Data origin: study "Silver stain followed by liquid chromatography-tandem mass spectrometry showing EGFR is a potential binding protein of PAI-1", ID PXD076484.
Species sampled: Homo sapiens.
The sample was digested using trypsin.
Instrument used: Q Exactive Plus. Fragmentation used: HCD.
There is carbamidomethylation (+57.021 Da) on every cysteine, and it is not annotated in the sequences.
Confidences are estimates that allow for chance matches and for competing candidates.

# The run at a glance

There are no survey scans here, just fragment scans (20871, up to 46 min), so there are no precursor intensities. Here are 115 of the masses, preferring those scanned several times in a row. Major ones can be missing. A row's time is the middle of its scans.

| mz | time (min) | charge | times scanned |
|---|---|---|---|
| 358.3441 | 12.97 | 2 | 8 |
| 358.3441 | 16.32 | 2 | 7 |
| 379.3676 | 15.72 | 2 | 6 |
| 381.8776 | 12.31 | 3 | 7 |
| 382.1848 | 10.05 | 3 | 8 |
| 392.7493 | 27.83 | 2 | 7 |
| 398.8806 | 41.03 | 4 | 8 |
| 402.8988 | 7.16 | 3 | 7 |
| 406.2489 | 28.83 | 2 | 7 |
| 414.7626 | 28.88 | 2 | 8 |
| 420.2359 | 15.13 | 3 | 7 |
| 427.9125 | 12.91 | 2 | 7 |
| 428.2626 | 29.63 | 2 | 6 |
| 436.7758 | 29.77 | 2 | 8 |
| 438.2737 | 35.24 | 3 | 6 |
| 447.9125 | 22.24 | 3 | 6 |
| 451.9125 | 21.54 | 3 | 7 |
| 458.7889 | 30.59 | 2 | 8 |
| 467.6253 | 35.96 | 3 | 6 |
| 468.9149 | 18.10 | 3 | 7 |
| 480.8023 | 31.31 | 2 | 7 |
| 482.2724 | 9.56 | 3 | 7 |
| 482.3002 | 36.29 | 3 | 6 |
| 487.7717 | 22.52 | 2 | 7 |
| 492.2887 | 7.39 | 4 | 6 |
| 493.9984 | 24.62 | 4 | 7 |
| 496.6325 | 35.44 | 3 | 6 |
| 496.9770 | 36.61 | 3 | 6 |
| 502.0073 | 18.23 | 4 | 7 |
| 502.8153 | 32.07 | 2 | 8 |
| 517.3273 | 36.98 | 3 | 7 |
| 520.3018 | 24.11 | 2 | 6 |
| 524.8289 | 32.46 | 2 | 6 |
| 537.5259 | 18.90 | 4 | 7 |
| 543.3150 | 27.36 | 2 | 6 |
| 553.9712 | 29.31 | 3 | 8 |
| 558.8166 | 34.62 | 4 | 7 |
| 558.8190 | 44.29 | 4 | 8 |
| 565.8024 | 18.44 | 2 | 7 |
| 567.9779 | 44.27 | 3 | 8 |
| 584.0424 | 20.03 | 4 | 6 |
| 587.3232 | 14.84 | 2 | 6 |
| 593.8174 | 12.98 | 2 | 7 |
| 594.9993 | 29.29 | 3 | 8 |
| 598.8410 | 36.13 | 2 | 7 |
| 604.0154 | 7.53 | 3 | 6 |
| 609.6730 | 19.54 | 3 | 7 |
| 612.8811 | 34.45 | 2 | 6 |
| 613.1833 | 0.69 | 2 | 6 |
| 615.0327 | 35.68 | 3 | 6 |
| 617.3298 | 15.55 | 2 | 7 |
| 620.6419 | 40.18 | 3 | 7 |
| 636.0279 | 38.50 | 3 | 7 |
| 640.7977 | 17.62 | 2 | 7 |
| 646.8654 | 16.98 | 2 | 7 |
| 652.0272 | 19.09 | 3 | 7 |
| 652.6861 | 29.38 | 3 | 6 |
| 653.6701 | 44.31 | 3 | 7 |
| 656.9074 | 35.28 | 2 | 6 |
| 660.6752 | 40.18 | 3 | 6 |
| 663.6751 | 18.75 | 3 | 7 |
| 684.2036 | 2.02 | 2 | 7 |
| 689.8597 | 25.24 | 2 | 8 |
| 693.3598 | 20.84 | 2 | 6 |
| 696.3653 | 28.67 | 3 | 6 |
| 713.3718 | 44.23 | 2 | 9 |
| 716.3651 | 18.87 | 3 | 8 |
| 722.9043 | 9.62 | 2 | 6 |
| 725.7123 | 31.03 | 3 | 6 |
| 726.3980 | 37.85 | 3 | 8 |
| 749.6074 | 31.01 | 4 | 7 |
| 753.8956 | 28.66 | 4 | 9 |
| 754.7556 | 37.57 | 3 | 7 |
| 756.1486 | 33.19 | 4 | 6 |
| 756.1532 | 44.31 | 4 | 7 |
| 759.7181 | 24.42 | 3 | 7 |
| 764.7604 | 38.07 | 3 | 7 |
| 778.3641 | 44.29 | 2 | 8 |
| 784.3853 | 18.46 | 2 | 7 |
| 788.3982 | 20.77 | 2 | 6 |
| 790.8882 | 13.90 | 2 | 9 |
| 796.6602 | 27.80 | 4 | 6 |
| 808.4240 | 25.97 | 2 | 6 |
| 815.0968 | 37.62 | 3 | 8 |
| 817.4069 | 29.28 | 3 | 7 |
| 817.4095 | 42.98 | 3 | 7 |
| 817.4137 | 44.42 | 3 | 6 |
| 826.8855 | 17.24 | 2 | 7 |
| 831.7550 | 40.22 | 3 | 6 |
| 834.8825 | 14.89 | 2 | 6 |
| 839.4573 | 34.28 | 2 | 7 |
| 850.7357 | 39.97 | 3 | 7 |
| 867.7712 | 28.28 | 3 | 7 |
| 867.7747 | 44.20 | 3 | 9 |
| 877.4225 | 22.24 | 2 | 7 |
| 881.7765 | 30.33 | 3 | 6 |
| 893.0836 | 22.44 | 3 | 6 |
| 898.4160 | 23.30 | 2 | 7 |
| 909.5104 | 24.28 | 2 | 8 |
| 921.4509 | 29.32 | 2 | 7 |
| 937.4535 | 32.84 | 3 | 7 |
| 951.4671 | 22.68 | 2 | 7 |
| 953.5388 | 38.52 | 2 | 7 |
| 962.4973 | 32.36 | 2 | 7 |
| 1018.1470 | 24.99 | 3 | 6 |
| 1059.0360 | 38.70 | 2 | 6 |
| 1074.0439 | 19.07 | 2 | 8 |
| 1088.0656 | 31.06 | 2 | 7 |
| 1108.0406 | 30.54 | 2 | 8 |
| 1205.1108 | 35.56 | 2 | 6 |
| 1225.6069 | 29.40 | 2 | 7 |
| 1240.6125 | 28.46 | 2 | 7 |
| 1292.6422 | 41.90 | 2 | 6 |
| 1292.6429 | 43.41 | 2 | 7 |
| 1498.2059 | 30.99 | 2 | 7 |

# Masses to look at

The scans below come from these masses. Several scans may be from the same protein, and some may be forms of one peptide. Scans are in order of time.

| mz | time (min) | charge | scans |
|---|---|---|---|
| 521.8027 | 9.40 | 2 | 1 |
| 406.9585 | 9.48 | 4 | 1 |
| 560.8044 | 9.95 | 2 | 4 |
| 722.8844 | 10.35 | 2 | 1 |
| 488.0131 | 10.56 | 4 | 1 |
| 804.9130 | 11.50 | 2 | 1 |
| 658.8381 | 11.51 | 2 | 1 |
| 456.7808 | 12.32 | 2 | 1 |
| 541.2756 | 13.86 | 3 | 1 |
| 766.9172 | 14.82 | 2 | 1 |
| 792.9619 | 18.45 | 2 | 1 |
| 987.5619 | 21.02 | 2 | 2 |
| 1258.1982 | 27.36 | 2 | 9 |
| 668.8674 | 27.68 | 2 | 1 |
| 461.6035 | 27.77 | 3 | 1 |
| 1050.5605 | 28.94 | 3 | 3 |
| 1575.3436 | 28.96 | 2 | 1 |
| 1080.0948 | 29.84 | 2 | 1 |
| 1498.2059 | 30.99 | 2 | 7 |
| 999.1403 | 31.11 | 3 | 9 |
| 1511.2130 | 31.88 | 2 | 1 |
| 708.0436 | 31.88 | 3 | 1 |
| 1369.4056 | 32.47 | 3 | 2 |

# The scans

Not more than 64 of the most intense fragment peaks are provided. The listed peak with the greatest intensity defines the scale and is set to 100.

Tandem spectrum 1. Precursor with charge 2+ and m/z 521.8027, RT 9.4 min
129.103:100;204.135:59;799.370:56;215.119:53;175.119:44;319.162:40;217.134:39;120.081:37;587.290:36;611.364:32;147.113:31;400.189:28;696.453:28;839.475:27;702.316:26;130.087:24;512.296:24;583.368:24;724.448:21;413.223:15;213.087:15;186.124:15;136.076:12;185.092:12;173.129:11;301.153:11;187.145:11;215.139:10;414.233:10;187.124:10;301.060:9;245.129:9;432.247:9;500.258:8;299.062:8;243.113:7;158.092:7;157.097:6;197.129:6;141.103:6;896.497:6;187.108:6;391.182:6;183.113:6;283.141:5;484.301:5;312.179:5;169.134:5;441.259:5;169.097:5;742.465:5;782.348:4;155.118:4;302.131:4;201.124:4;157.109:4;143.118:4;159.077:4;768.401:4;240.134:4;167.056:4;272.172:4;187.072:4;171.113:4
Matched peaks: 147.11 y1 +K, 204.14 y2 +G, 319.16 y3 +N[+0.9840], 432.25 y4 +L, 441.26 b5, 512.30 b6 +A, 611.36 b7 +V, 724.45 b8 +L, 839.48 b9 +N[+0.9840], 896.50 b10 +G, 129.10 y1-H2O, 130.09 y1-NH3, 186.12 y2-H2O, 187.11 y2-NH3, 301.15 y3-H2O, 414.23 y4-H2O, 484.30 a6, 583.37 a7, 696.45 a8
Call: RGAGVAVLN[+0.9840]GK (0.99)
From: Influenza virus NS1A-binding protein (IVNS1ABP, Q9Y6Y0)

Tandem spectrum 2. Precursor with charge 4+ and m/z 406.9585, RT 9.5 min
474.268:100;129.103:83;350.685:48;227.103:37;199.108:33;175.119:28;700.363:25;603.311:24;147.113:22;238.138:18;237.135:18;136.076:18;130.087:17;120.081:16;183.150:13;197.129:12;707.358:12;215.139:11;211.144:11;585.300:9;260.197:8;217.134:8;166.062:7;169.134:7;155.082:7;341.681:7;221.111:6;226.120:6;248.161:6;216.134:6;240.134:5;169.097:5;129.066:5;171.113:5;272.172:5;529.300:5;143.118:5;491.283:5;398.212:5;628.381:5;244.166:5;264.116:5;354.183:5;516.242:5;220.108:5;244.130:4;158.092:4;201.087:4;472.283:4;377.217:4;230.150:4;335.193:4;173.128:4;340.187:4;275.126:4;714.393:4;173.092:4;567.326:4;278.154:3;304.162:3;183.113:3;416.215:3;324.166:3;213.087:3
Matched peaks: 147.11 y1 +K, 248.16 y2 +T, 491.28 y4 +DK, 707.36 y6 +SE, 354.18 y6^2+, 216.13 b2 +SK, 416.22 b4 +AE, 529.30 b5 +L, 129.10 y1-H2O, 130.09 y1-NH3, 230.15 y2-H2O, 199.11 b2-NH3
Call: SKAELM[+15.9949]EISEDKTK (0.99)
From: Lupus La protein (SSB, P05455)

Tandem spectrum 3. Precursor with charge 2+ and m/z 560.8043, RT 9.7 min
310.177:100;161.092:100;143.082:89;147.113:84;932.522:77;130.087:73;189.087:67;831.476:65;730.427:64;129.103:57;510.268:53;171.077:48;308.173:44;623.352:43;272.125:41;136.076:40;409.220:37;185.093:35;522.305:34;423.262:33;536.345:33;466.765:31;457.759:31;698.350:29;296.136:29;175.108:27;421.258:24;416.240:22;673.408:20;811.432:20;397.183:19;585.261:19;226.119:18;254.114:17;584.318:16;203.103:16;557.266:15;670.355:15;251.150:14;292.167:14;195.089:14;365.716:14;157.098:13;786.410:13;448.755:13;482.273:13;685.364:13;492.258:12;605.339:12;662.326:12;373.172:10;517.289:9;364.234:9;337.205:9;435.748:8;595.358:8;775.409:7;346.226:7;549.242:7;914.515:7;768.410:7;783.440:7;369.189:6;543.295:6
Matched peaks: 147.11 y1 +K, 310.18 y2 +Y, 423.26 y3 +I, 536.35 y4 +L, 673.41 y5 +H, 337.21 y5^2+, 730.43 y6 +G, 365.72 y6^2+, 831.48 y7 +T, 416.24 y7^2+, 932.52 y8 +T, 466.77 y8^2+, 517.29 y9^2+ +T, 189.09 b2 +ST, 585.26 b6, 698.35 b7 +L, 811.43 b8 +I, 129.10 y1-H2O, 130.09 y1-NH3, 292.17 y2-H2O, 914.52 y8-H2O, 457.76 y8-H2O^2+, 171.08 b2-H2O, 272.13 b3-H2O, 373.17 b4-H2O, 161.09 a2, 557.27 a6, 670.36 a7, 783.44 a8, 175.11 internal TT-CO, 185.09 internal TT-H2O, 195.09 internal GH, 203.10 internal TT, 251.15 internal HL, 296.14 internal TGH, 308.17 internal GHL, 364.23 internal HLI, 397.18 internal TTGH, 409.22 internal TGHL, 421.26 internal GHLI, 136.08 immonium Y
Call: STTTGHLIYK (0.99)
From: Elongation factor 1-alpha 1 (EEF1A1, P68104) (or a close relative)

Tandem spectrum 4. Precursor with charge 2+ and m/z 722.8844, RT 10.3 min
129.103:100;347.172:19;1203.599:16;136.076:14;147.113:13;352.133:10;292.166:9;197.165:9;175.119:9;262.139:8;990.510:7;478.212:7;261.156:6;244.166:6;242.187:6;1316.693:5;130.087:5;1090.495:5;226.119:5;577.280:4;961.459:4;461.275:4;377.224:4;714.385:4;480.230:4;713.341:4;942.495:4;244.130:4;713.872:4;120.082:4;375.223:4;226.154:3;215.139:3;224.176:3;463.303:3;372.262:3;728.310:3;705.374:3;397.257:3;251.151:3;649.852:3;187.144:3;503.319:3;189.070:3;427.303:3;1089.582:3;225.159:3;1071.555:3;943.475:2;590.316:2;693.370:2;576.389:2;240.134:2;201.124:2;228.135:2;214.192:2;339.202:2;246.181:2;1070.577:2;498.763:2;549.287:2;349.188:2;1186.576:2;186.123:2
Matched peaks: 147.11 y1 +K, 261.16 y2 +N, 461.28 y4 +SL, 590.32 y5 +E, 961.46 y8 +DQQ, 1090.50 y9 +E, 1203.60 y10 +I, 1316.69 y11 +I, 242.19 b2 +KI, 129.10 y1-H2O, 130.09 y1-NH3, 244.13 y2-NH3, 1186.58 y10-NH3, 224.18 b2-H2O, 225.16 b2-NH3, 214.19 a2, 713.87 prec-H2O^2+, 714.39 prec-NH3^2+
Call: KIIEDQQESLNK (0.99)
From: Lupus La protein (SSB, P05455)
Probable co-eluting peptide: KLNVTEQEKIDK/2 at m/z 722.90, with 262.14 y2, 375.22 y3, 503.32 y4, 942.50 b8, 990.51 y8, 1089.58 y9

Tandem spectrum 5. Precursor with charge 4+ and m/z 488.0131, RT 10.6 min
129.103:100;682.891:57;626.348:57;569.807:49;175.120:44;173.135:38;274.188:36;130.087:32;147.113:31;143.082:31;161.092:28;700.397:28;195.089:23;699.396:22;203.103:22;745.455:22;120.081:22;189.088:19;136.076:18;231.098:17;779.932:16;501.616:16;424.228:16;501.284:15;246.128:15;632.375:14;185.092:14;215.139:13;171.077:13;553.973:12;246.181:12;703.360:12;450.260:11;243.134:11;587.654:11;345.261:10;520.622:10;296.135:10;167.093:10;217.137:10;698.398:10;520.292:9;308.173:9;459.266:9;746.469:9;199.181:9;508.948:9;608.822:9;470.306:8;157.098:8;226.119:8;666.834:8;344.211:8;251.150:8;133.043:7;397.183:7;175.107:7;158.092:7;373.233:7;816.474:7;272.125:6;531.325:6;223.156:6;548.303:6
Matched peaks: 175.12 y1 +R, 345.26 y2 +K[+42.0470], 173.14 y2^2+, 344.21 y6^2+, 424.23 y7^2+ +C, 569.81 y9^2+ +YK, 626.35 y10^2+ +I, 682.89 y11^2+ +L, 501.28 y12^3+ +H, 779.93 y13^2+ +G, 520.29 y13^3+, 553.97 y14^3+ +T, 587.65 y15^3+ +T, 189.09 b2 +ST, 158.09 y1-NH3, 171.08 b2-H2O, 272.13 b3-H2O, 161.09 a2, 296.14 internal TGH, 308.17 internal GHL, 397.18 internal TTGH, 133.04 immonium C(cam), 136.08 immonium Y, 501.62 y12^3+ iso1, 520.62 y13^3+ iso1
Call: STTTGHLIYKCGGIDK[+42.0470]R (0.90)
From: Elongation factor 1-alpha 1 (EEF1A1, P68104) (or a close relative)

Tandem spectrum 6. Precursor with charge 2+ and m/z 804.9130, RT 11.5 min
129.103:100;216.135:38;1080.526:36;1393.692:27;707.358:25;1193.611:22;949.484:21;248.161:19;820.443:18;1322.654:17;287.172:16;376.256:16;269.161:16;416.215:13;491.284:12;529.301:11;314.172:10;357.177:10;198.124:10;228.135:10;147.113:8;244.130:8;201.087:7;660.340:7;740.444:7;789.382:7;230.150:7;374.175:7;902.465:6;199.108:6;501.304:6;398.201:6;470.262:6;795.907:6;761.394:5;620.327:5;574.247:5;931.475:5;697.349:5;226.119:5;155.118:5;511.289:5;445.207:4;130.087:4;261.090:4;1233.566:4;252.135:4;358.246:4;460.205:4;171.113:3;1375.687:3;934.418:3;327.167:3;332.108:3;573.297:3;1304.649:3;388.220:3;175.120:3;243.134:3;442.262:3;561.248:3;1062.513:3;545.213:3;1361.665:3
Relative to scan 2, the neutral mass is about 15.99 Da lighter. The peaks in common include that scan's b2, b4, b5, y1, y2, y4 and y6.
Matched peaks: 147.11 y1 +K, 248.16 y2 +T, 376.26 y3 +K, 491.28 y4 +D, 620.33 y5 +E, 707.36 y6 +S, 820.44 y7 +I, 949.48 y8 +E, 1080.53 y9 +M, 1193.61 y10 +L, 1322.65 y11 +E, 1393.69 y12 +A, 697.35 y12^2+, 761.39 y13^2+ +K, 216.14 b2 +SK, 287.17 b3 +A, 416.22 b4 +E, 529.30 b5 +L, 660.34 b6 +M, 789.38 b7 +E, 902.47 b8 +I, 1233.57 b11 +SED, 1361.67 b12 +K, 129.10 y1-H2O, 130.09 y1-NH3, 230.15 y2-H2O, 358.25 y3-H2O, 931.48 y8-H2O, 1062.51 y9-H2O, 1304.65 y11-H2O, 1375.69 y12-H2O, 198.12 b2-H2O, 199.11 b2-NH3, 269.16 b3-H2O, 398.20 b4-H2O, 511.29 b5-H2O, 388.22 a4, 501.30 a5, 795.91 prec-H2O^2+, 201.09 internal AE, 243.13 internal EL, 244.13 internal DK, 261.09 internal ME, 314.17 internal AEL, 332.11 internal SED, 374.18 internal ELM, 460.21 internal SEDK
Call: SKAELMEISEDKTK (0.99)
From: Lupus La protein (SSB, P05455)

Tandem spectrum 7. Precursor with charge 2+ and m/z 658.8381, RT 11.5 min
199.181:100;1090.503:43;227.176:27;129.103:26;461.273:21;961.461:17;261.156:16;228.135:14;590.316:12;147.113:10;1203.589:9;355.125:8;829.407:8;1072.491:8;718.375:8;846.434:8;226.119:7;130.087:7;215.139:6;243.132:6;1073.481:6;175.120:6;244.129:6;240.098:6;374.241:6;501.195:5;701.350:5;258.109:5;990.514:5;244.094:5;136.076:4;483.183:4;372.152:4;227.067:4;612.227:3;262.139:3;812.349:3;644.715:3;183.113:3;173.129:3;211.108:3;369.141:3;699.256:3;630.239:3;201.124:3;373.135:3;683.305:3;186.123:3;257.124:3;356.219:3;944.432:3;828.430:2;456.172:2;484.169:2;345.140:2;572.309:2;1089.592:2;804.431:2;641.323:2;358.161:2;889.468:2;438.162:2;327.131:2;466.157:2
Against scan 4, this peptide measures about 128.09 Da lighter. Shared peaks include that scan's y1, y2, y4, y5, y8, y9 and y10.
Matched peaks: 147.11 y1 +K, 261.16 y2 +N, 374.24 y3 +L, 461.27 y4 +S, 590.32 y5 +E, 718.38 y6 +Q, 846.43 y7 +Q, 961.46 y8 +D, 1090.50 y9 +E, 1203.59 y10 +I, 227.18 b2 +II, 356.22 b3 +E, 129.10 y1-H2O, 130.09 y1-NH3, 244.13 y2-NH3, 572.31 y5-H2O, 701.35 y6-NH3, 828.43 y7-H2O, 829.41 y7-NH3, 944.43 y8-NH3, 1072.49 y9-H2O, 1073.48 y9-NH3, 199.18 a2, 173.13 internal SL-CO, 183.11 internal SL-H2O, 201.12 internal SL, 215.14 internal IE-CO, 228.14 internal LN, 240.10 internal QE-H2O, 243.13 internal IE, 244.09 internal DQ, 257.12 internal QQ, 258.11 internal QE, 327.13 internal QES-H2O, 345.14 internal QES, 355.13 internal EDQ-H2O, 358.16 internal IED, 372.15 internal DQQ, 373.14 internal EDQ, 501.20 internal EDQQ
Call: IIEDQQESLNK (0.99)
From: Lupus La protein (SSB, P05455)

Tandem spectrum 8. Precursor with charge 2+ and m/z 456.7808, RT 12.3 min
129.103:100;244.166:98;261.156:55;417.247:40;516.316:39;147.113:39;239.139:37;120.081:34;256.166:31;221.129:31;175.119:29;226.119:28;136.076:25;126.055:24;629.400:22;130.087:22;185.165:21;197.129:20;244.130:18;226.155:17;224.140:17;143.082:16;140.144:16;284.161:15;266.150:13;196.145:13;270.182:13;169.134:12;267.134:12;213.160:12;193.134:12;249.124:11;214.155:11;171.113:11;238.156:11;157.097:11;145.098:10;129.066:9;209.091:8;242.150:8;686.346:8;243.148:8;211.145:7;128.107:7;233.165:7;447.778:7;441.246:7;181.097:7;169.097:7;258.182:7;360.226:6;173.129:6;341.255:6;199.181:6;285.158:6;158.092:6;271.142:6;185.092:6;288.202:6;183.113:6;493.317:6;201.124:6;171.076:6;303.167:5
Matched peaks: 147.11 y1 +K, 261.16 y2 +N, 360.23 y3 +V, 417.25 y4 +G, 516.32 y5 +V, 629.40 y6 +I, 171.08 b1 +[+42.0106]-Q, 284.16 b2 +L, 129.10 y1-H2O, 130.09 y1-NH3, 243.15 y2-H2O, 244.13 y2-NH3, 266.15 b2-H2O, 267.13 b2-NH3, 143.08 a1, 256.17 a2, 447.78 prec-H2O^2+, 270.18 internal IVG, 271.14 internal GVN
Call: [+42.0106]-QLIVGVNK (0.85)
From: Elongation factor 1-alpha 1 (EEF1A1, P68104) (or a close relative)

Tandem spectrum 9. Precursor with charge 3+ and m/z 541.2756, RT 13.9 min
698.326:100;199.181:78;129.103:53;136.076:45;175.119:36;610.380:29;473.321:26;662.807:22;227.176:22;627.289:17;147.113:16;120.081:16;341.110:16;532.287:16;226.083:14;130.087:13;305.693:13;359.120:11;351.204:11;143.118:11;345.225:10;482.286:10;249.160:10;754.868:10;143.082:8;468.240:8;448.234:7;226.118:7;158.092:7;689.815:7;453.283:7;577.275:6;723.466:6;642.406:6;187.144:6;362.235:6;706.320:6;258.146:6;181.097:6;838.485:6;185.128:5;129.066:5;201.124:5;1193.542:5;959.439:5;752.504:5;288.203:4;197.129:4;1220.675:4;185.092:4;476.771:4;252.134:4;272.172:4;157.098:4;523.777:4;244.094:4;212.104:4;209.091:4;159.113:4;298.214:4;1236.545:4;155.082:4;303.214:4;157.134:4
Matched peaks: 175.12 y1 +R, 288.20 y2 +L, 448.23 y3 +C, 577.28 y4 +E, 706.32 y5 +E, 627.29 y10^2+, 662.81 y11^2+ +A, 698.33 y12^2+ +A, 754.87 y13^2+ +I, 227.18 b2 +LI, 298.21 b3 +A, 158.09 y1-NH3, 959.44 y7-NH3, 1236.55 y10-NH3, 689.82 y12-NH3^2+, 199.18 a2, 129.07 internal AG, 143.08 internal AA, 157.13 internal IA-CO, 185.13 internal IA, 136.08 immonium Y
Call: LIAAGGYNREECLR (0.99)
From: Influenza virus NS1A-binding protein (IVNS1ABP, Q9Y6Y0)

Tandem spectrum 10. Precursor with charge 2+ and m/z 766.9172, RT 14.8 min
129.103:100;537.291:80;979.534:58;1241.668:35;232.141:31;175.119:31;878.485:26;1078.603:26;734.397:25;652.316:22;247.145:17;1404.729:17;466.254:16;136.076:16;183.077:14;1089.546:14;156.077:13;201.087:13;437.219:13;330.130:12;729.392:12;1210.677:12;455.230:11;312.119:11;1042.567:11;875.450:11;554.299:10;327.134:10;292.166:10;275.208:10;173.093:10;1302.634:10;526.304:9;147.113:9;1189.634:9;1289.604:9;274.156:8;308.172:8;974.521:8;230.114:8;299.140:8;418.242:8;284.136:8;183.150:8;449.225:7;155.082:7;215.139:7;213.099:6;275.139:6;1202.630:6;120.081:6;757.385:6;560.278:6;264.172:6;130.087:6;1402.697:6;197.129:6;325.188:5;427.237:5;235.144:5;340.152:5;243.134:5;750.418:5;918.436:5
Matched peaks: 175.12 y1 +R, 466.25 y4 +PGH, 537.29 y5 +A, 652.32 y6 +D, 878.49 y8 +II, 979.53 y9 +T, 1078.60 y10 +V, 1241.67 y11 +Y, 1404.73 y12 +Y, 292.17 b2 +KY, 455.23 b3 +Y, 554.30 b4 +V, 449.23 y4-NH3, 274.16 b2-H2O, 275.14 b2-NH3, 437.22 b3-H2O, 750.42 b6-H2O, 264.17 a2, 427.24 a3, 526.30 a4, 155.08 internal PG, 197.13 internal TI-H2O, 215.14 internal TI, 299.14 internal YY-CO, 327.13 internal YY, 136.08 immonium Y
Call: KYYVTIIDAPGHR (0.99)
From: Elongation factor 1-alpha 1 (EEF1A1, P68104) (or a close relative)

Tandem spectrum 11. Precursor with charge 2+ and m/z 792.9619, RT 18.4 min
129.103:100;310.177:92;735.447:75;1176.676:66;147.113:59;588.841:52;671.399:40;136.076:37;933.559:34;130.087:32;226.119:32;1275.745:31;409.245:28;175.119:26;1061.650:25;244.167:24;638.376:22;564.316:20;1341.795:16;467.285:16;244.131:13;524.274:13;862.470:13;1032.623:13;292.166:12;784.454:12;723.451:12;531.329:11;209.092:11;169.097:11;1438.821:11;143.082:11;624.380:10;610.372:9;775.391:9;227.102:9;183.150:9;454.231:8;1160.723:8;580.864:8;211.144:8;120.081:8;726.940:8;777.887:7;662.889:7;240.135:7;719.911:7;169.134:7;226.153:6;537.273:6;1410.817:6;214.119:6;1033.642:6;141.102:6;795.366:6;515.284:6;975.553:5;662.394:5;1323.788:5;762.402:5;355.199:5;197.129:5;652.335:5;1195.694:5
Matched peaks: 147.11 y1 +K, 310.18 y2 +Y, 409.25 y3 +V, 524.27 y4 +D, 652.34 y5 +Q, 862.47 y7 +PL, 975.55 y8 +L, 1341.80 y11 +PLR, 671.40 y11^2+, 735.45 y12^2+ +K, 244.13 b2 +DK, 610.37 b5 +PLR, 723.45 b6 +L, 1061.65 b9 +PLQ, 531.33 b9^2+, 1176.68 b10 +D, 588.84 b10^2+, 1275.75 b11 +V, 638.38 b11^2+, 1438.82 b12 +Y, 719.91 b12^2+, 129.10 y1-H2O, 130.09 y1-NH3, 292.17 y2-H2O, 1323.79 y11-H2O, 662.39 y11-H2O^2+, 662.89 y11-NH3^2+, 726.94 y12-NH3^2+, 226.12 b2-H2O, 227.10 b2-NH3, 1410.82 a12, 784.45 prec-NH3^2+, 183.15 internal PL-CO, 211.14 internal PL, 226.15 internal KP, 454.23 internal PLQD, 136.08 immonium Y
Call: DKPLRLPLQDVYK (0.99)
From: Elongation factor 1-alpha 1 (EEF1A1, P68104) (or a close relative)

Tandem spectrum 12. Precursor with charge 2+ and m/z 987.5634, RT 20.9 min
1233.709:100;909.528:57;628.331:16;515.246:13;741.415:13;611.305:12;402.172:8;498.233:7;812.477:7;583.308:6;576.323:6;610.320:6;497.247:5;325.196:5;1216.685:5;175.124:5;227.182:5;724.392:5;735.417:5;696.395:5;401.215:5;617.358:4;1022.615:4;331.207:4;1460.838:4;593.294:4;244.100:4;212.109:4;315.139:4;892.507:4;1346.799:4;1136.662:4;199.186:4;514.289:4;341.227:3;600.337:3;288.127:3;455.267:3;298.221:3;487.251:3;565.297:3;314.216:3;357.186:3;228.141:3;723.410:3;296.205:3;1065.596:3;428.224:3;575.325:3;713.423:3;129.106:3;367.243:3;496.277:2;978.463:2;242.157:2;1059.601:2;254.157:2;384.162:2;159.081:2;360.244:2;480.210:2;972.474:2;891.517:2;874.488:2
Matched peaks: 812.48 y9, 909.53 y10 +P, 455.27 y10^2+, 1022.62 y11 +L, 1136.66 y12 +N, 1233.71 y13 +P, 617.36 y13^2+, 1346.80 y14 +I, 1460.84 y15 +N, 514.29 b5, 628.33 b6 +N, 741.42 b7 +I, 1065.60 b10 +PNL, 892.51 y10-NH3, 1216.69 y13-NH3, 496.28 b5-H2O, 610.32 b6-H2O, 611.31 b6-NH3, 723.41 b7-H2O, 724.39 b7-NH3, 600.34 a6, 713.42 a7
Call: ILSAENIPNLPPGGGLAGKR (0.90)
From: Protein phosphatase 1B (PPM1B, O75688)

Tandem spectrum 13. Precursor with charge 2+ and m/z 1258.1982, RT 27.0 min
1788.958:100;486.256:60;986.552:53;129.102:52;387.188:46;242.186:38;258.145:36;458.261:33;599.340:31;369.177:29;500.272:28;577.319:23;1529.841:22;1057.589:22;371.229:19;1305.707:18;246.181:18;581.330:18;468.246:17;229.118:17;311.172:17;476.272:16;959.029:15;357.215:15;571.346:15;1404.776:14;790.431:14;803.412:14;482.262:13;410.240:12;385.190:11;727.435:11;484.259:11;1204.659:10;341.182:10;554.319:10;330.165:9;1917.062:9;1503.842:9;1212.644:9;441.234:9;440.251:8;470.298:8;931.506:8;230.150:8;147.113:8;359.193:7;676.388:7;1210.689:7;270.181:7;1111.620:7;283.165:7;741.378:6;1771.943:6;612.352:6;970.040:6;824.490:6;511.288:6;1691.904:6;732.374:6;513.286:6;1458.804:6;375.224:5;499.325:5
Matched peaks: 147.11 y1 +K, 246.18 y2 +V, 375.22 y3 +E, 476.27 y4 +T, 577.32 y5 +T, 676.39 y6 +V, 790.43 y7 +N, 986.55 y9 +PV, 1057.59 y10 +A, 1204.66 y11 +F, 1305.71 y12 +T, 1404.78 y13 +V, 1503.84 y14 +V, 1691.90 y16 +GM, 1788.96 y17 +P, 1917.06 y18 +K, 959.03 y18^2+, 229.12 b2 +VE, 330.17 b3 +T, 387.19 b4 +G, 486.26 b5 +V, 599.34 b6 +L, 727.44 b7 +K, 824.49 b8 +P, 1111.62 b11 +GMV, 1210.69 b12 +V, 1458.80 b14 +TF, 1529.84 b15 +A, 970.04 b19^2+, 129.10 y1-H2O, 357.22 y3-H2O, 458.26 y4-H2O, 1771.94 y17-NH3, 369.18 b4-H2O, 468.25 b5-H2O, 581.33 b6-H2O, 359.19 a4, 571.35 a6, 242.19 internal LK, 258.15 internal TGV, 270.18 internal GVL, 311.17 internal PVN, 371.23 internal TGVL, 385.19 internal PGMV, 410.24 internal PVNV, 484.26 internal PGMVV, 511.29 internal PVNVT
Call: VETGVLKPGMVVTFAPVNVTTEVK (0.99)
From: Elongation factor 1-alpha 1 (EEF1A1, P68104) (or a close relative)

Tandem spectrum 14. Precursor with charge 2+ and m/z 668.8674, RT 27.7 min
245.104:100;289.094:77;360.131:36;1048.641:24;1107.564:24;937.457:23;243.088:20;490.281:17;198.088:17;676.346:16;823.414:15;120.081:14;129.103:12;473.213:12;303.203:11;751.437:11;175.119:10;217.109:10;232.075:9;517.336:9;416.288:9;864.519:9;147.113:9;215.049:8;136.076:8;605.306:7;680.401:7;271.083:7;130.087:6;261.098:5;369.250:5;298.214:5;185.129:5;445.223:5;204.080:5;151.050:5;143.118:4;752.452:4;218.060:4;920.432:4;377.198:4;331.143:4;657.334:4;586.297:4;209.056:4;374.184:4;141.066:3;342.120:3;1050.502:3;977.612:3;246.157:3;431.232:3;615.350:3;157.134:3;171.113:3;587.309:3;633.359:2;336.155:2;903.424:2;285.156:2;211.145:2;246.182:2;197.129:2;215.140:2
Matched peaks: 147.11 y1 +K, 246.18 y2 +V, 303.20 y3 +G, 416.29 y4 +L, 517.34 y5 +T, 680.40 y6 +Y, 751.44 y7 +A, 864.52 y8 +L, 977.61 y9 +L, 1048.64 y10 +A, 289.09 b2 +E[+21.9819]H, 360.13 b3 +A, 473.21 b4 +L, 586.30 b5 +L, 657.33 b6 +A, 129.10 y1-H2O, 130.09 y1-NH3, 271.08 b2-H2O, 342.12 b3-H2O, 261.10 a2, 298.21 internal ALL, 336.16 internal AYT, 369.25 internal ALLA, 136.08 immonium Y
Call: EHALLAYTLGVK with a sodium ion in place of a proton (+21.982 Da) (unlocalised) (0.90)
From: Elongation factor 1-alpha 1 (EEF1A1, P68104) (or a close relative)

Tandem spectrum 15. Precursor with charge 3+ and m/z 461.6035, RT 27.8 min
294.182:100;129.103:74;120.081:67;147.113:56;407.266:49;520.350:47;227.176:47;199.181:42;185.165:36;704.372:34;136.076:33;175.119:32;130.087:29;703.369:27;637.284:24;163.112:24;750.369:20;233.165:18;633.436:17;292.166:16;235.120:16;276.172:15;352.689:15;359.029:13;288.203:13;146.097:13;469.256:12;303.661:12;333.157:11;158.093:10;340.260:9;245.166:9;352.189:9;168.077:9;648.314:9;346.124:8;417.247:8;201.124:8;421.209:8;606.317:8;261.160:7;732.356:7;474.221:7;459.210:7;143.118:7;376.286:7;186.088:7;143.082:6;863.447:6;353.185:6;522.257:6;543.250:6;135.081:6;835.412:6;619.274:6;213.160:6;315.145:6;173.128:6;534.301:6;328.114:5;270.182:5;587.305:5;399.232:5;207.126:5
Matched peaks: 147.11 y1 +K, 294.18 y2 +F, 407.27 y3 +L, 520.35 y4 +I, 633.44 y5 +L, 292.17 b2 +YK, 421.21 b3 +E, 522.26 b4 +T, 637.28 b5 +D, 750.37 b6 +L, 863.45 b7 +L, 129.10 y1-H2O, 130.09 y1-NH3, 276.17 y2-H2O, 619.27 b5-H2O, 732.36 b6-H2O, 199.18 internal LL-CO, 227.18 internal LL, 233.17 internal LF-CO, 261.16 internal LF, 328.11 internal ETD-H2O, 340.26 internal LLI, 346.12 internal ETD, 459.21 internal ETDL, 474.22 internal KETD, 120.08 immonium F, 136.08 immonium Y
Call: YKETDLLILFK (0.99)
From: Lupus La protein (SSB, P05455)

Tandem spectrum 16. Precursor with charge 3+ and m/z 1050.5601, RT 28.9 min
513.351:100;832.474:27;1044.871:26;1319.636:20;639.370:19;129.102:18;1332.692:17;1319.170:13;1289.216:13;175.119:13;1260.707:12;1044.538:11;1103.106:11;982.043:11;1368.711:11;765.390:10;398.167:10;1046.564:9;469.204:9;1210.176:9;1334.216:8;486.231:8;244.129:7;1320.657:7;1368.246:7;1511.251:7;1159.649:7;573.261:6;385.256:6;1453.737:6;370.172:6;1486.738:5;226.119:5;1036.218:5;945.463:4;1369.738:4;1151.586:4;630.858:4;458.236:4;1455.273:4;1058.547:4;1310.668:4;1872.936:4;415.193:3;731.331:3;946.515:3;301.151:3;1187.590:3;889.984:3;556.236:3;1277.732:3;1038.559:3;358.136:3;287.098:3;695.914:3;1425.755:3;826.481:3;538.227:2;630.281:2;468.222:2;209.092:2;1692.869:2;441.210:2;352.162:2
Matched peaks: 175.12 y1 +R, 385.26 y3 +PL, 513.35 y4 +K, 826.48 y7 +PTD, 1277.73 y11, 639.37 y11^2+, 695.91 y12^2+ +L, 832.47 y14^2+ +CI, 889.98 y15^2+ +D, 982.04 y17^2+ +AL, 1046.56 y18^2+ +E, 1103.11 y19^2+ +L, 1159.65 y20^2+ +L, 1210.18 y21^2+ +T, 1260.71 y22^2+ +T, 1289.22 y23^2+ +G, 1368.25 y25^2+ +AS, 244.13 b2 +KD, 301.15 b3 +G, 415.19 b4 +N, 486.23 b5 +A, 573.26 b6 +S, 630.28 b7 +G, 731.33 b8 +T, 945.46 b10 +TL, 1058.55 b11 +L, 1187.59 b12 +E, 1486.74 b15 +ALD, 1872.94 b18 +CIL, 1319.17 b25^2+, 630.86 y11-NH3^2+, 226.12 b2-H2O, 398.17 b4-NH3, 468.22 b5-H2O, 469.20 b5-NH3, 556.24 b6-NH3, 458.24 a5, 287.10 internal DGN, 358.14 internal DGNA
Call: KDGNASGTTLLEALDCILPPTRPTDKPLR (0.99)
From: Elongation factor 1-alpha 1 (EEF1A1, P68104) (or a close relative)

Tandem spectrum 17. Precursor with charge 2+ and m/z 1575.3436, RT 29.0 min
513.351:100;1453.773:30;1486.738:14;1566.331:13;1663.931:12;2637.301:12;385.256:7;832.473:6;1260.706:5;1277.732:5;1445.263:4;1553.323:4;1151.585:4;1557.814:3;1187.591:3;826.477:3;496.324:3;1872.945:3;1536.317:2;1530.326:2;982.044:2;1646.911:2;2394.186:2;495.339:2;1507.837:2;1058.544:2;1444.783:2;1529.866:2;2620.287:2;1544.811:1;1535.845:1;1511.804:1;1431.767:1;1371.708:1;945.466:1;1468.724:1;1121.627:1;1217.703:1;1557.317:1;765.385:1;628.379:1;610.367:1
The same neutral mass as scan 16, at another charge and at about the same time. Shared peaks include scan 16's b18, y3, y4, y7, y11, y14^2+, y17^2+ and y22^2+.
Matched peaks: 385.26 y3 +PLR, 513.35 y4 +K, 628.38 y5 +D, 826.48 y7 +PT, 1277.73 y11, 1663.93 y14 +CIL, 832.47 y14^2+, 982.04 y17^2+ +ALD, 1260.71 y22^2+, 1453.77 y27^2+, 945.47 b10, 1058.54 b11 +L, 1187.59 b12 +E, 1371.71 b14 +AL, 1486.74 b15 +D, 1872.95 b18 +CIL, 2637.30 b25, 495.34 y4-H2O, 496.32 y4-NH3, 610.37 y5-H2O, 1646.91 y14-NH3, 1445.26 y27-NH3^2+, 1468.72 b15-H2O, 2620.29 b25-NH3, 1566.33 prec-H2O^2+
Call: KDGNASGTTLLEALDCILPPTRPTDKPLR (0.90)
From: Elongation factor 1-alpha 1 (EEF1A1, P68104) (or a close relative)

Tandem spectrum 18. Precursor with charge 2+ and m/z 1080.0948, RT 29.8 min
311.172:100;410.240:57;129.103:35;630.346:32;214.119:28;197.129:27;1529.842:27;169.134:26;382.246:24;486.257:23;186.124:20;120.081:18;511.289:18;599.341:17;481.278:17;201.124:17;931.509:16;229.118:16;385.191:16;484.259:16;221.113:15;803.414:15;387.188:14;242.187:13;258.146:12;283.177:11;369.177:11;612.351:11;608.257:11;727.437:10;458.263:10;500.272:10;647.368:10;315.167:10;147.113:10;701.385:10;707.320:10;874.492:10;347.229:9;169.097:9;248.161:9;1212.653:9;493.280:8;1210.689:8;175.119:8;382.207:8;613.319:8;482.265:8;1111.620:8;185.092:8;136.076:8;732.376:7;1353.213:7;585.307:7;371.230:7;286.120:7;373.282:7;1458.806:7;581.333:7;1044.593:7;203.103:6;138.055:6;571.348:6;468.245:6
Against scan 13, the neutral mass is about 356.21 Da lighter. Recurring here: scan 13's b4, b5, b6, b7, b11, b12, b14 and b15. Shifted by that mass: that scan's y5 to 221.11 (y2 here), y9 to 630.35 (y6 here), y10 to 701.39 (y7 here).
Matched peaks: 221.11 y2 +TT, 630.35 y6, 701.39 y7 +A, 229.12 b2 +VE, 387.19 b4 +TG, 486.26 b5 +V, 599.34 b6 +L, 727.44 b7 +K, 1111.62 b11, 1210.69 b12 +V, 1458.81 b14 +TF, 1529.84 b15 +A, 203.10 y2-H2O, 613.32 y6-NH3, 369.18 b4-H2O, 468.25 b5-H2O, 581.33 b6-H2O, 647.37 b13-H2O^2+, 201.12 a2, 458.26 a5, 571.35 a6, 258.15 internal TGV, 283.18 internal KPG, 286.12 internal PGM, 311.17 internal PVN, 315.17 internal NVT, 371.23 internal TGVL, 382.21 internal APVN, 385.19 internal PGMV, 410.24 internal PVNV, 484.26 internal PGMVV, 511.29 internal PVNVT, 585.31 internal PGMVVT, 120.08 immonium F
Call: VETGVLKPGMVVTFAPVNVTT (0.99)
From: Elongation factor 1-alpha 1 (EEF1A1, P68104) (or a close relative)

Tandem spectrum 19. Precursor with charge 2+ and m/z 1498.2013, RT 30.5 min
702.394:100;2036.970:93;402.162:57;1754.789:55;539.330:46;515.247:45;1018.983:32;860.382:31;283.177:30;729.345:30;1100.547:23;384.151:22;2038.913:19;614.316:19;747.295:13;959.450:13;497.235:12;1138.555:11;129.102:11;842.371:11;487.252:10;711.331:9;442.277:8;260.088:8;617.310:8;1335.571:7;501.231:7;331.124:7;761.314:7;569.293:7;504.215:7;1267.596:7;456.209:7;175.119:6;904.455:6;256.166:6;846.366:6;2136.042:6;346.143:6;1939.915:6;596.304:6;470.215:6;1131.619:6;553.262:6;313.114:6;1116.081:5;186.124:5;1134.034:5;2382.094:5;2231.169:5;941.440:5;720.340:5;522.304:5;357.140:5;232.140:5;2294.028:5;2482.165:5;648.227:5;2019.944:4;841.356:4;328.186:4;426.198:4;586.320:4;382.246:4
Matched peaks: 175.12 y1 +R, 232.14 y2 +G, 442.28 y4 +PL, 539.33 y5 +P, 702.39 y6 +Y, 904.46 y8 +SD, 1138.56 y10 +SF, 1267.60 y11 +E, 1754.79 y15, 1939.92 y17 +GK, 2036.97 y18 +P, 1018.98 y18^2+, 2136.04 y19 +V, 1134.03 y20^2+ +M, 2382.09 y21 +D, 260.09 b3 +SGD, 331.12 b4 +A, 402.16 b5 +A, 515.25 b6 +I, 614.32 b7 +V, 729.35 b8 +D, 860.38 b9 +M, 959.45 b10 +V, 2294.03 b22, 522.30 y5-NH3, 2019.94 y18-NH3, 313.11 b4-H2O, 384.15 b5-H2O, 497.24 b6-H2O, 596.30 b7-H2O, 711.33 b8-H2O, 842.37 b9-H2O, 941.44 b10-H2O, 487.25 a6, 586.32 a7, 186.12 internal GK, 256.17 internal AAI, 283.18 internal PGK, 328.19 internal IVD, 346.14 internal VDM, 382.25 internal VPGK
Call: SGDAAIVDMVPGKPMCVESFSDYPPLGR (0.99)
From: Elongation factor 1-alpha 1 (EEF1A1, P68104) (or a close relative)

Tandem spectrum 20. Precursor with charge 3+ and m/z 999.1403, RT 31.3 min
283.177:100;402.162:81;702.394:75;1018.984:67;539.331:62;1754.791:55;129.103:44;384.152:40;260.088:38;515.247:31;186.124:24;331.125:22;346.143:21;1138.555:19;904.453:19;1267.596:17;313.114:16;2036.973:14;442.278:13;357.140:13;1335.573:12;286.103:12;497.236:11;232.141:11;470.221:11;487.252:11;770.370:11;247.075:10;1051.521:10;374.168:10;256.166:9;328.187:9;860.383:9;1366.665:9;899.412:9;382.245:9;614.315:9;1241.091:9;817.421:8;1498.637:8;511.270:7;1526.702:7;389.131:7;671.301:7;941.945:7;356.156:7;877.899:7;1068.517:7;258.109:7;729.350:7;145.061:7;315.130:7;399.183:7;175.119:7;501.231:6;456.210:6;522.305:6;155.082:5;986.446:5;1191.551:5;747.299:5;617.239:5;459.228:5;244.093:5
The same neutral mass as scan 19, at another charge. The peaks in common include that scan's y5, y6, y8, y10, y11, y15, y18 and y18^2+.
Matched peaks: 175.12 y1 +R, 232.14 y2 +G, 442.28 y4 +PL, 539.33 y5 +P, 702.39 y6 +Y, 817.42 y7 +D, 904.45 y8 +S, 1051.52 y9 +F, 1138.56 y10 +S, 1267.60 y11 +E, 1366.67 y12 +V, 1526.70 y13 +C, 1754.79 y15 +PM, 877.90 y15^2+, 941.95 y16^2+ +K, 2036.97 y18 +PG, 1018.98 y18^2+, 1068.52 y19^2+ +V, 1191.55 y21^2+ +DM, 1241.09 y22^2+ +V, 145.06 b2 +SG, 260.09 b3 +D, 331.13 b4 +A, 402.16 b5 +A, 515.25 b6 +I, 614.32 b7 +V, 860.38 b9 +DM, 522.31 y5-NH3, 313.11 b4-H2O, 384.15 b5-H2O, 497.24 b6-H2O, 374.17 a5, 487.25 a6, 155.08 internal PG, 186.12 internal GK, 244.09 internal GDA, 247.08 internal DM, 256.17 internal AAI, 258.11 internal DAA, 283.18 internal PGK, 315.13 internal GDAA, 328.19 internal IVD, 346.14 internal VDM, 382.25 internal VPGK, 389.13 internal PMC, 459.23 internal IVDM, 511.27 internal PGKPM, 617.24 internal PMCVE, 671.30 internal PGKPMC
Call: SGDAAIVDMVPGKPMCVESFSDYPPLGR (0.99)
From: Elongation factor 1-alpha 1 (EEF1A1, P68104) (or a close relative)

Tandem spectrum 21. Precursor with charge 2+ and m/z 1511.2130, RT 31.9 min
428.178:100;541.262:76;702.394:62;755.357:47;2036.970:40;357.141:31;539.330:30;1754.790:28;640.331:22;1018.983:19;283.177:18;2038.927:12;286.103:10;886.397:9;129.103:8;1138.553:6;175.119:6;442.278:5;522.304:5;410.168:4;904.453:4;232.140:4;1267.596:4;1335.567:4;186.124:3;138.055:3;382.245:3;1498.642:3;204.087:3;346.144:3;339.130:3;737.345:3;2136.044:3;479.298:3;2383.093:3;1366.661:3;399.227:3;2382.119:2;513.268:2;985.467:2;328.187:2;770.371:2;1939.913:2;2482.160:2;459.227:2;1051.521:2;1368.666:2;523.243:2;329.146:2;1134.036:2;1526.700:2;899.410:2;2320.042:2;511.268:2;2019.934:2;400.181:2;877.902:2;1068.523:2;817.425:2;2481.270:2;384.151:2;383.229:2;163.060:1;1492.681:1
Compared with scan 20, this peptide measures about 26.01 Da heavier. The peaks in common include that scan's y10, y11, y12, y13, y15, y18, y18^2+ and y19^2+. Moved by the same mass: scan 20's b3 to 286.10, b4 to 357.14, b5 to 428.18, b6 to 541.26, b7 to 640.33.
Matched peaks: 175.12 y1 +R, 232.14 y2 +G, 442.28 y4 +PL, 539.33 y5 +P, 702.39 y6 +Y, 817.43 y7 +D, 904.45 y8 +S, 1051.52 y9 +F, 1138.55 y10 +S, 1267.60 y11 +E, 1366.66 y12 +V, 1526.70 y13 +C, 1754.79 y15 +PM, 1939.91 y17 +GK, 2036.97 y18 +P, 1018.98 y18^2+, 2136.04 y19 +V, 1068.52 y19^2+, 1134.04 y20^2+ +M, 1368.67 y25^2+, 286.10 b3 +[+26.0157]-SGD, 357.14 b4 +A, 428.18 b5 +A, 541.26 b6 +I, 640.33 b7 +V, 755.36 b8 +D, 886.40 b9 +M, 985.47 b10 +V, 2320.04 b22, 522.30 y5-NH3, 2019.93 y18-NH3, 339.13 b4-H2O, 410.17 b5-H2O, 737.35 b8-H2O, 329.15 a4, 400.18 a5, 513.27 a6, 186.12 internal GK, 283.18 internal PGK, 328.19 internal IVD, 346.14 internal VDM, 382.25 internal VPGK, 399.23 internal AIVD, 459.23 internal IVDM, 511.27 internal PGKPM
Call: [+26.0157]-SGDAAIVDMVPGKPMCVESFSDYPPLGR (0.90)
From: Elongation factor 1-alpha 1 (EEF1A1, P68104) (or a close relative)

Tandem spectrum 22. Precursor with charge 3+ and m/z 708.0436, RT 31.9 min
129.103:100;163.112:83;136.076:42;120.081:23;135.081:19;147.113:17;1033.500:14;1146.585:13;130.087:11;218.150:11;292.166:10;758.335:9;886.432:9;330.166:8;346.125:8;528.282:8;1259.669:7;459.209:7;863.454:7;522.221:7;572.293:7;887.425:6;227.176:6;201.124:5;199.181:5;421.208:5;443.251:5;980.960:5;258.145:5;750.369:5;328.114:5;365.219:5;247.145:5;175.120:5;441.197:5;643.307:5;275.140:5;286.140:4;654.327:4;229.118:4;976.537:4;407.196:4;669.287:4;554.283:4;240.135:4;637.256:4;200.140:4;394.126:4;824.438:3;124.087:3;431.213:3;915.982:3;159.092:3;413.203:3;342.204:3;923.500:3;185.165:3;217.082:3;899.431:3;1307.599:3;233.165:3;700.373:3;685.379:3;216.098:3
Compared with scan 15, this peptide measures about 739.32 Da heavier. Shared peaks include scan 15's b2, b3, b6, b7 and y1. Shifted by that mass: scan 15's y2 to 1033.50 (y8 here), y3 to 1146.59 (y9 here), y4 to 1259.67 (y10 here).
Matched peaks: 147.11 y1 +K, 218.15 y2 +A, 365.22 y3 +F, 528.28 y4 +Y, 643.31 y5 +D, 758.34 y6 +D, 886.43 y7 +K, 1033.50 y8 +F, 1146.59 y9 +L, 1259.67 y10 +I, 915.98 y15^2+, 292.17 b2 +YK, 421.21 b3 +E, 750.37 b6 +TDL, 863.45 b7 +L, 976.54 b8 +I, 129.10 y1-H2O, 130.09 y1-NH3, 200.14 y2-H2O, 201.12 y2-NH3, 275.14 b2-NH3, 328.11 internal ETD-H2O, 330.17 internal TDL, 342.20 internal DLL, 346.13 internal ETD, 394.13 internal DDY, 443.25 internal TDLL, 459.21 internal ETDL, 522.22 internal KDDY, 120.08 immonium F, 136.08 immonium Y
Call: YKETDLLILFKDDYFAK (0.99)
From: Lupus La protein (SSB, P05455)

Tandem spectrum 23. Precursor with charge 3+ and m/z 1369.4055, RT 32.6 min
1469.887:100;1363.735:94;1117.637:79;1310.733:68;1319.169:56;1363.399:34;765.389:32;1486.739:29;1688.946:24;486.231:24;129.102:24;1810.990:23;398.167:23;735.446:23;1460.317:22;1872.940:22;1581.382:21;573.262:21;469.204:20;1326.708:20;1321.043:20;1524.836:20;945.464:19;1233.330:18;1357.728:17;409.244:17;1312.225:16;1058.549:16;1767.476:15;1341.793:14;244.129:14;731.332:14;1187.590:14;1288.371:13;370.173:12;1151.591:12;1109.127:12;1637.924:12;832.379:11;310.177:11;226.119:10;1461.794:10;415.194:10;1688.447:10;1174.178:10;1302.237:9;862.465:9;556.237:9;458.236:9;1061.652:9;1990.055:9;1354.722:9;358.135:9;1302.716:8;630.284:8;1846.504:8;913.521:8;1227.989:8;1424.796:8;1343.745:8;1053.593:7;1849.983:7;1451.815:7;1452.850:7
Compared with scan 17, the neutral mass is about 956.52 Da heavier. The peaks in common include scan 17's b10, b11, b12, b15 and b18. Moved by the same mass, divided by the ion's charge: scan 17's y3 to 1341.79 (y11 here), y4 to 1469.89 (y12 here), y14^2+ to 1310.73 (y22^2+ here), y17^2+ to 1460.32 (y25^2+ here).
Matched peaks: 310.18 y2 +YK, 409.24 y3 +V, 862.47 y7, 1341.79 y11, 1469.89 y12 +K, 735.45 y12^2+, 1117.64 y19^2+, 1174.18 y20^2+ +L, 1310.73 y22^2+ +CI, 1424.80 y24^2+ +LD, 1460.32 y25^2+ +A, 1524.84 y26^2+ +E, 1581.38 y27^2+ +L, 1637.92 y28^2+ +L, 1688.45 y29^2+ +T, 1767.48 y31^2+ +GT, 1810.99 y32^2+ +S, 1846.50 y33^2+ +A, 1288.37 y35^3+ +GN, 1326.71 y36^3+ +D, 244.13 b2 +KD, 415.19 b4 +GN, 486.23 b5 +A, 573.26 b6 +S, 630.28 b7 +G, 731.33 b8 +T, 832.38 b9 +T, 945.46 b10 +L, 1058.55 b11 +L, 1187.59 b12 +E, 1486.74 b15 +ALD, 1872.94 b18 +CIL, 1319.17 b25^2+, 129.10 y1-H2O, 1452.85 y12-NH3, 1109.13 y19-NH3^2+, 226.12 b2-H2O, 398.17 b4-NH3, 469.20 b5-NH3, 556.24 b6-NH3, 458.24 a5, 1363.40 prec-H2O^3+, 1363.74 prec-NH3^3+, 358.14 internal DGNA, 1688.95 y29^2+ iso1
Call: KDGNASGTTLLEALDCILPPTRPTDKPLRLPLQDVYK (0.99)
From: Elongation factor 1-alpha 1 (EEF1A1, P68104) (or a close relative)

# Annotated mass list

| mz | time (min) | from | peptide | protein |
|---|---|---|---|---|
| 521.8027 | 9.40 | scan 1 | RGAGVAVLN[+0.9840]GK | IVNS1ABP |
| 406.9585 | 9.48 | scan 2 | SKAELM[+15.9949]EISEDKTK | SSB |
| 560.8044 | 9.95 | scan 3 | STTTGHLIYK | EEF1A1 (or a close relative) |
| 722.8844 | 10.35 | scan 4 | KIIEDQQESLNK | SSB |
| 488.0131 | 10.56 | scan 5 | STTTGHLIYKCGGIDK[+42.0470]R | EEF1A1 (or a close relative) |
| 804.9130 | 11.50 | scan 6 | SKAELMEISEDKTK | SSB |
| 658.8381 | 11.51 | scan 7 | IIEDQQESLNK | SSB |
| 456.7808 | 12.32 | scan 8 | [+42.0106]-QLIVGVNK | EEF1A1 (or a close relative) |
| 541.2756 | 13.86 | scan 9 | LIAAGGYNREECLR | IVNS1ABP |
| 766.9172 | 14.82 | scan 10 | KYYVTIIDAPGHR | EEF1A1 (or a close relative) |
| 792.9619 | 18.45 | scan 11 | DKPLRLPLQDVYK | EEF1A1 (or a close relative) |
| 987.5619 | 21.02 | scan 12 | ILSAENIPNLPPGGGLAGKR | PPM1B |
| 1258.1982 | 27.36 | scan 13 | VETGVLKPGMVVTFAPVNVTTEVK | EEF1A1 (or a close relative) |
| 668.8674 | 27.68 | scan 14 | EHALLAYTLGVK, carrying a sodium ion in place of a proton (+21.982 Da) at an undetermined site | EEF1A1 (or a close relative) |
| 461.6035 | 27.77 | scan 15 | YKETDLLILFK | SSB |
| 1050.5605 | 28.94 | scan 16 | KDGNASGTTLLEALDCILPPTRPTDKPLR | EEF1A1 (or a close relative) |
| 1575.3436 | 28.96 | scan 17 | KDGNASGTTLLEALDCILPPTRPTDKPLR | EEF1A1 (or a close relative) |
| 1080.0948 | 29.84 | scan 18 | VETGVLKPGMVVTFAPVNVTT | EEF1A1 (or a close relative) |
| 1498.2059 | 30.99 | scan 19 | SGDAAIVDMVPGKPMCVESFSDYPPLGR | EEF1A1 (or a close relative) |
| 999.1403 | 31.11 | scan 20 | SGDAAIVDMVPGKPMCVESFSDYPPLGR | EEF1A1 (or a close relative) |
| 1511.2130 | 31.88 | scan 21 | [+26.0157]-SGDAAIVDMVPGKPMCVESFSDYPPLGR | EEF1A1 (or a close relative) |
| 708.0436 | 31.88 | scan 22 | YKETDLLILFKDDYFAK | SSB |
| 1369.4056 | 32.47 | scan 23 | KDGNASGTTLLEALDCILPPTRPTDKPLRLPLQDVYK | EEF1A1 (or a close relative) |

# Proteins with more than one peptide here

- Scans 1 and 9: 2 peptides of Influenza virus NS1A-binding protein (IVNS1ABP, Q9Y6Y0). These scans cover residues 370-383 and 550-560 of its 642 residues.
- Scans 2, 4, 6, 7, 15 and 22: 5 peptides of Lupus La protein (SSB, P05455). These scans cover residues 75-88, 175-191 and 317-328 of its 408 residues.
- Scans 3, 5, 8, 10, 11, 13, 14, 16, 17, 18, 19, 20, 21 and 23: 11 peptides of Elongation factor 1-alpha 1 (EEF1A1, P68104). These scans cover residues 21-37, 84-96, 135-154, 219-255, 267-290 and 396-423 of its 462 residues. Each could also come from a close relative.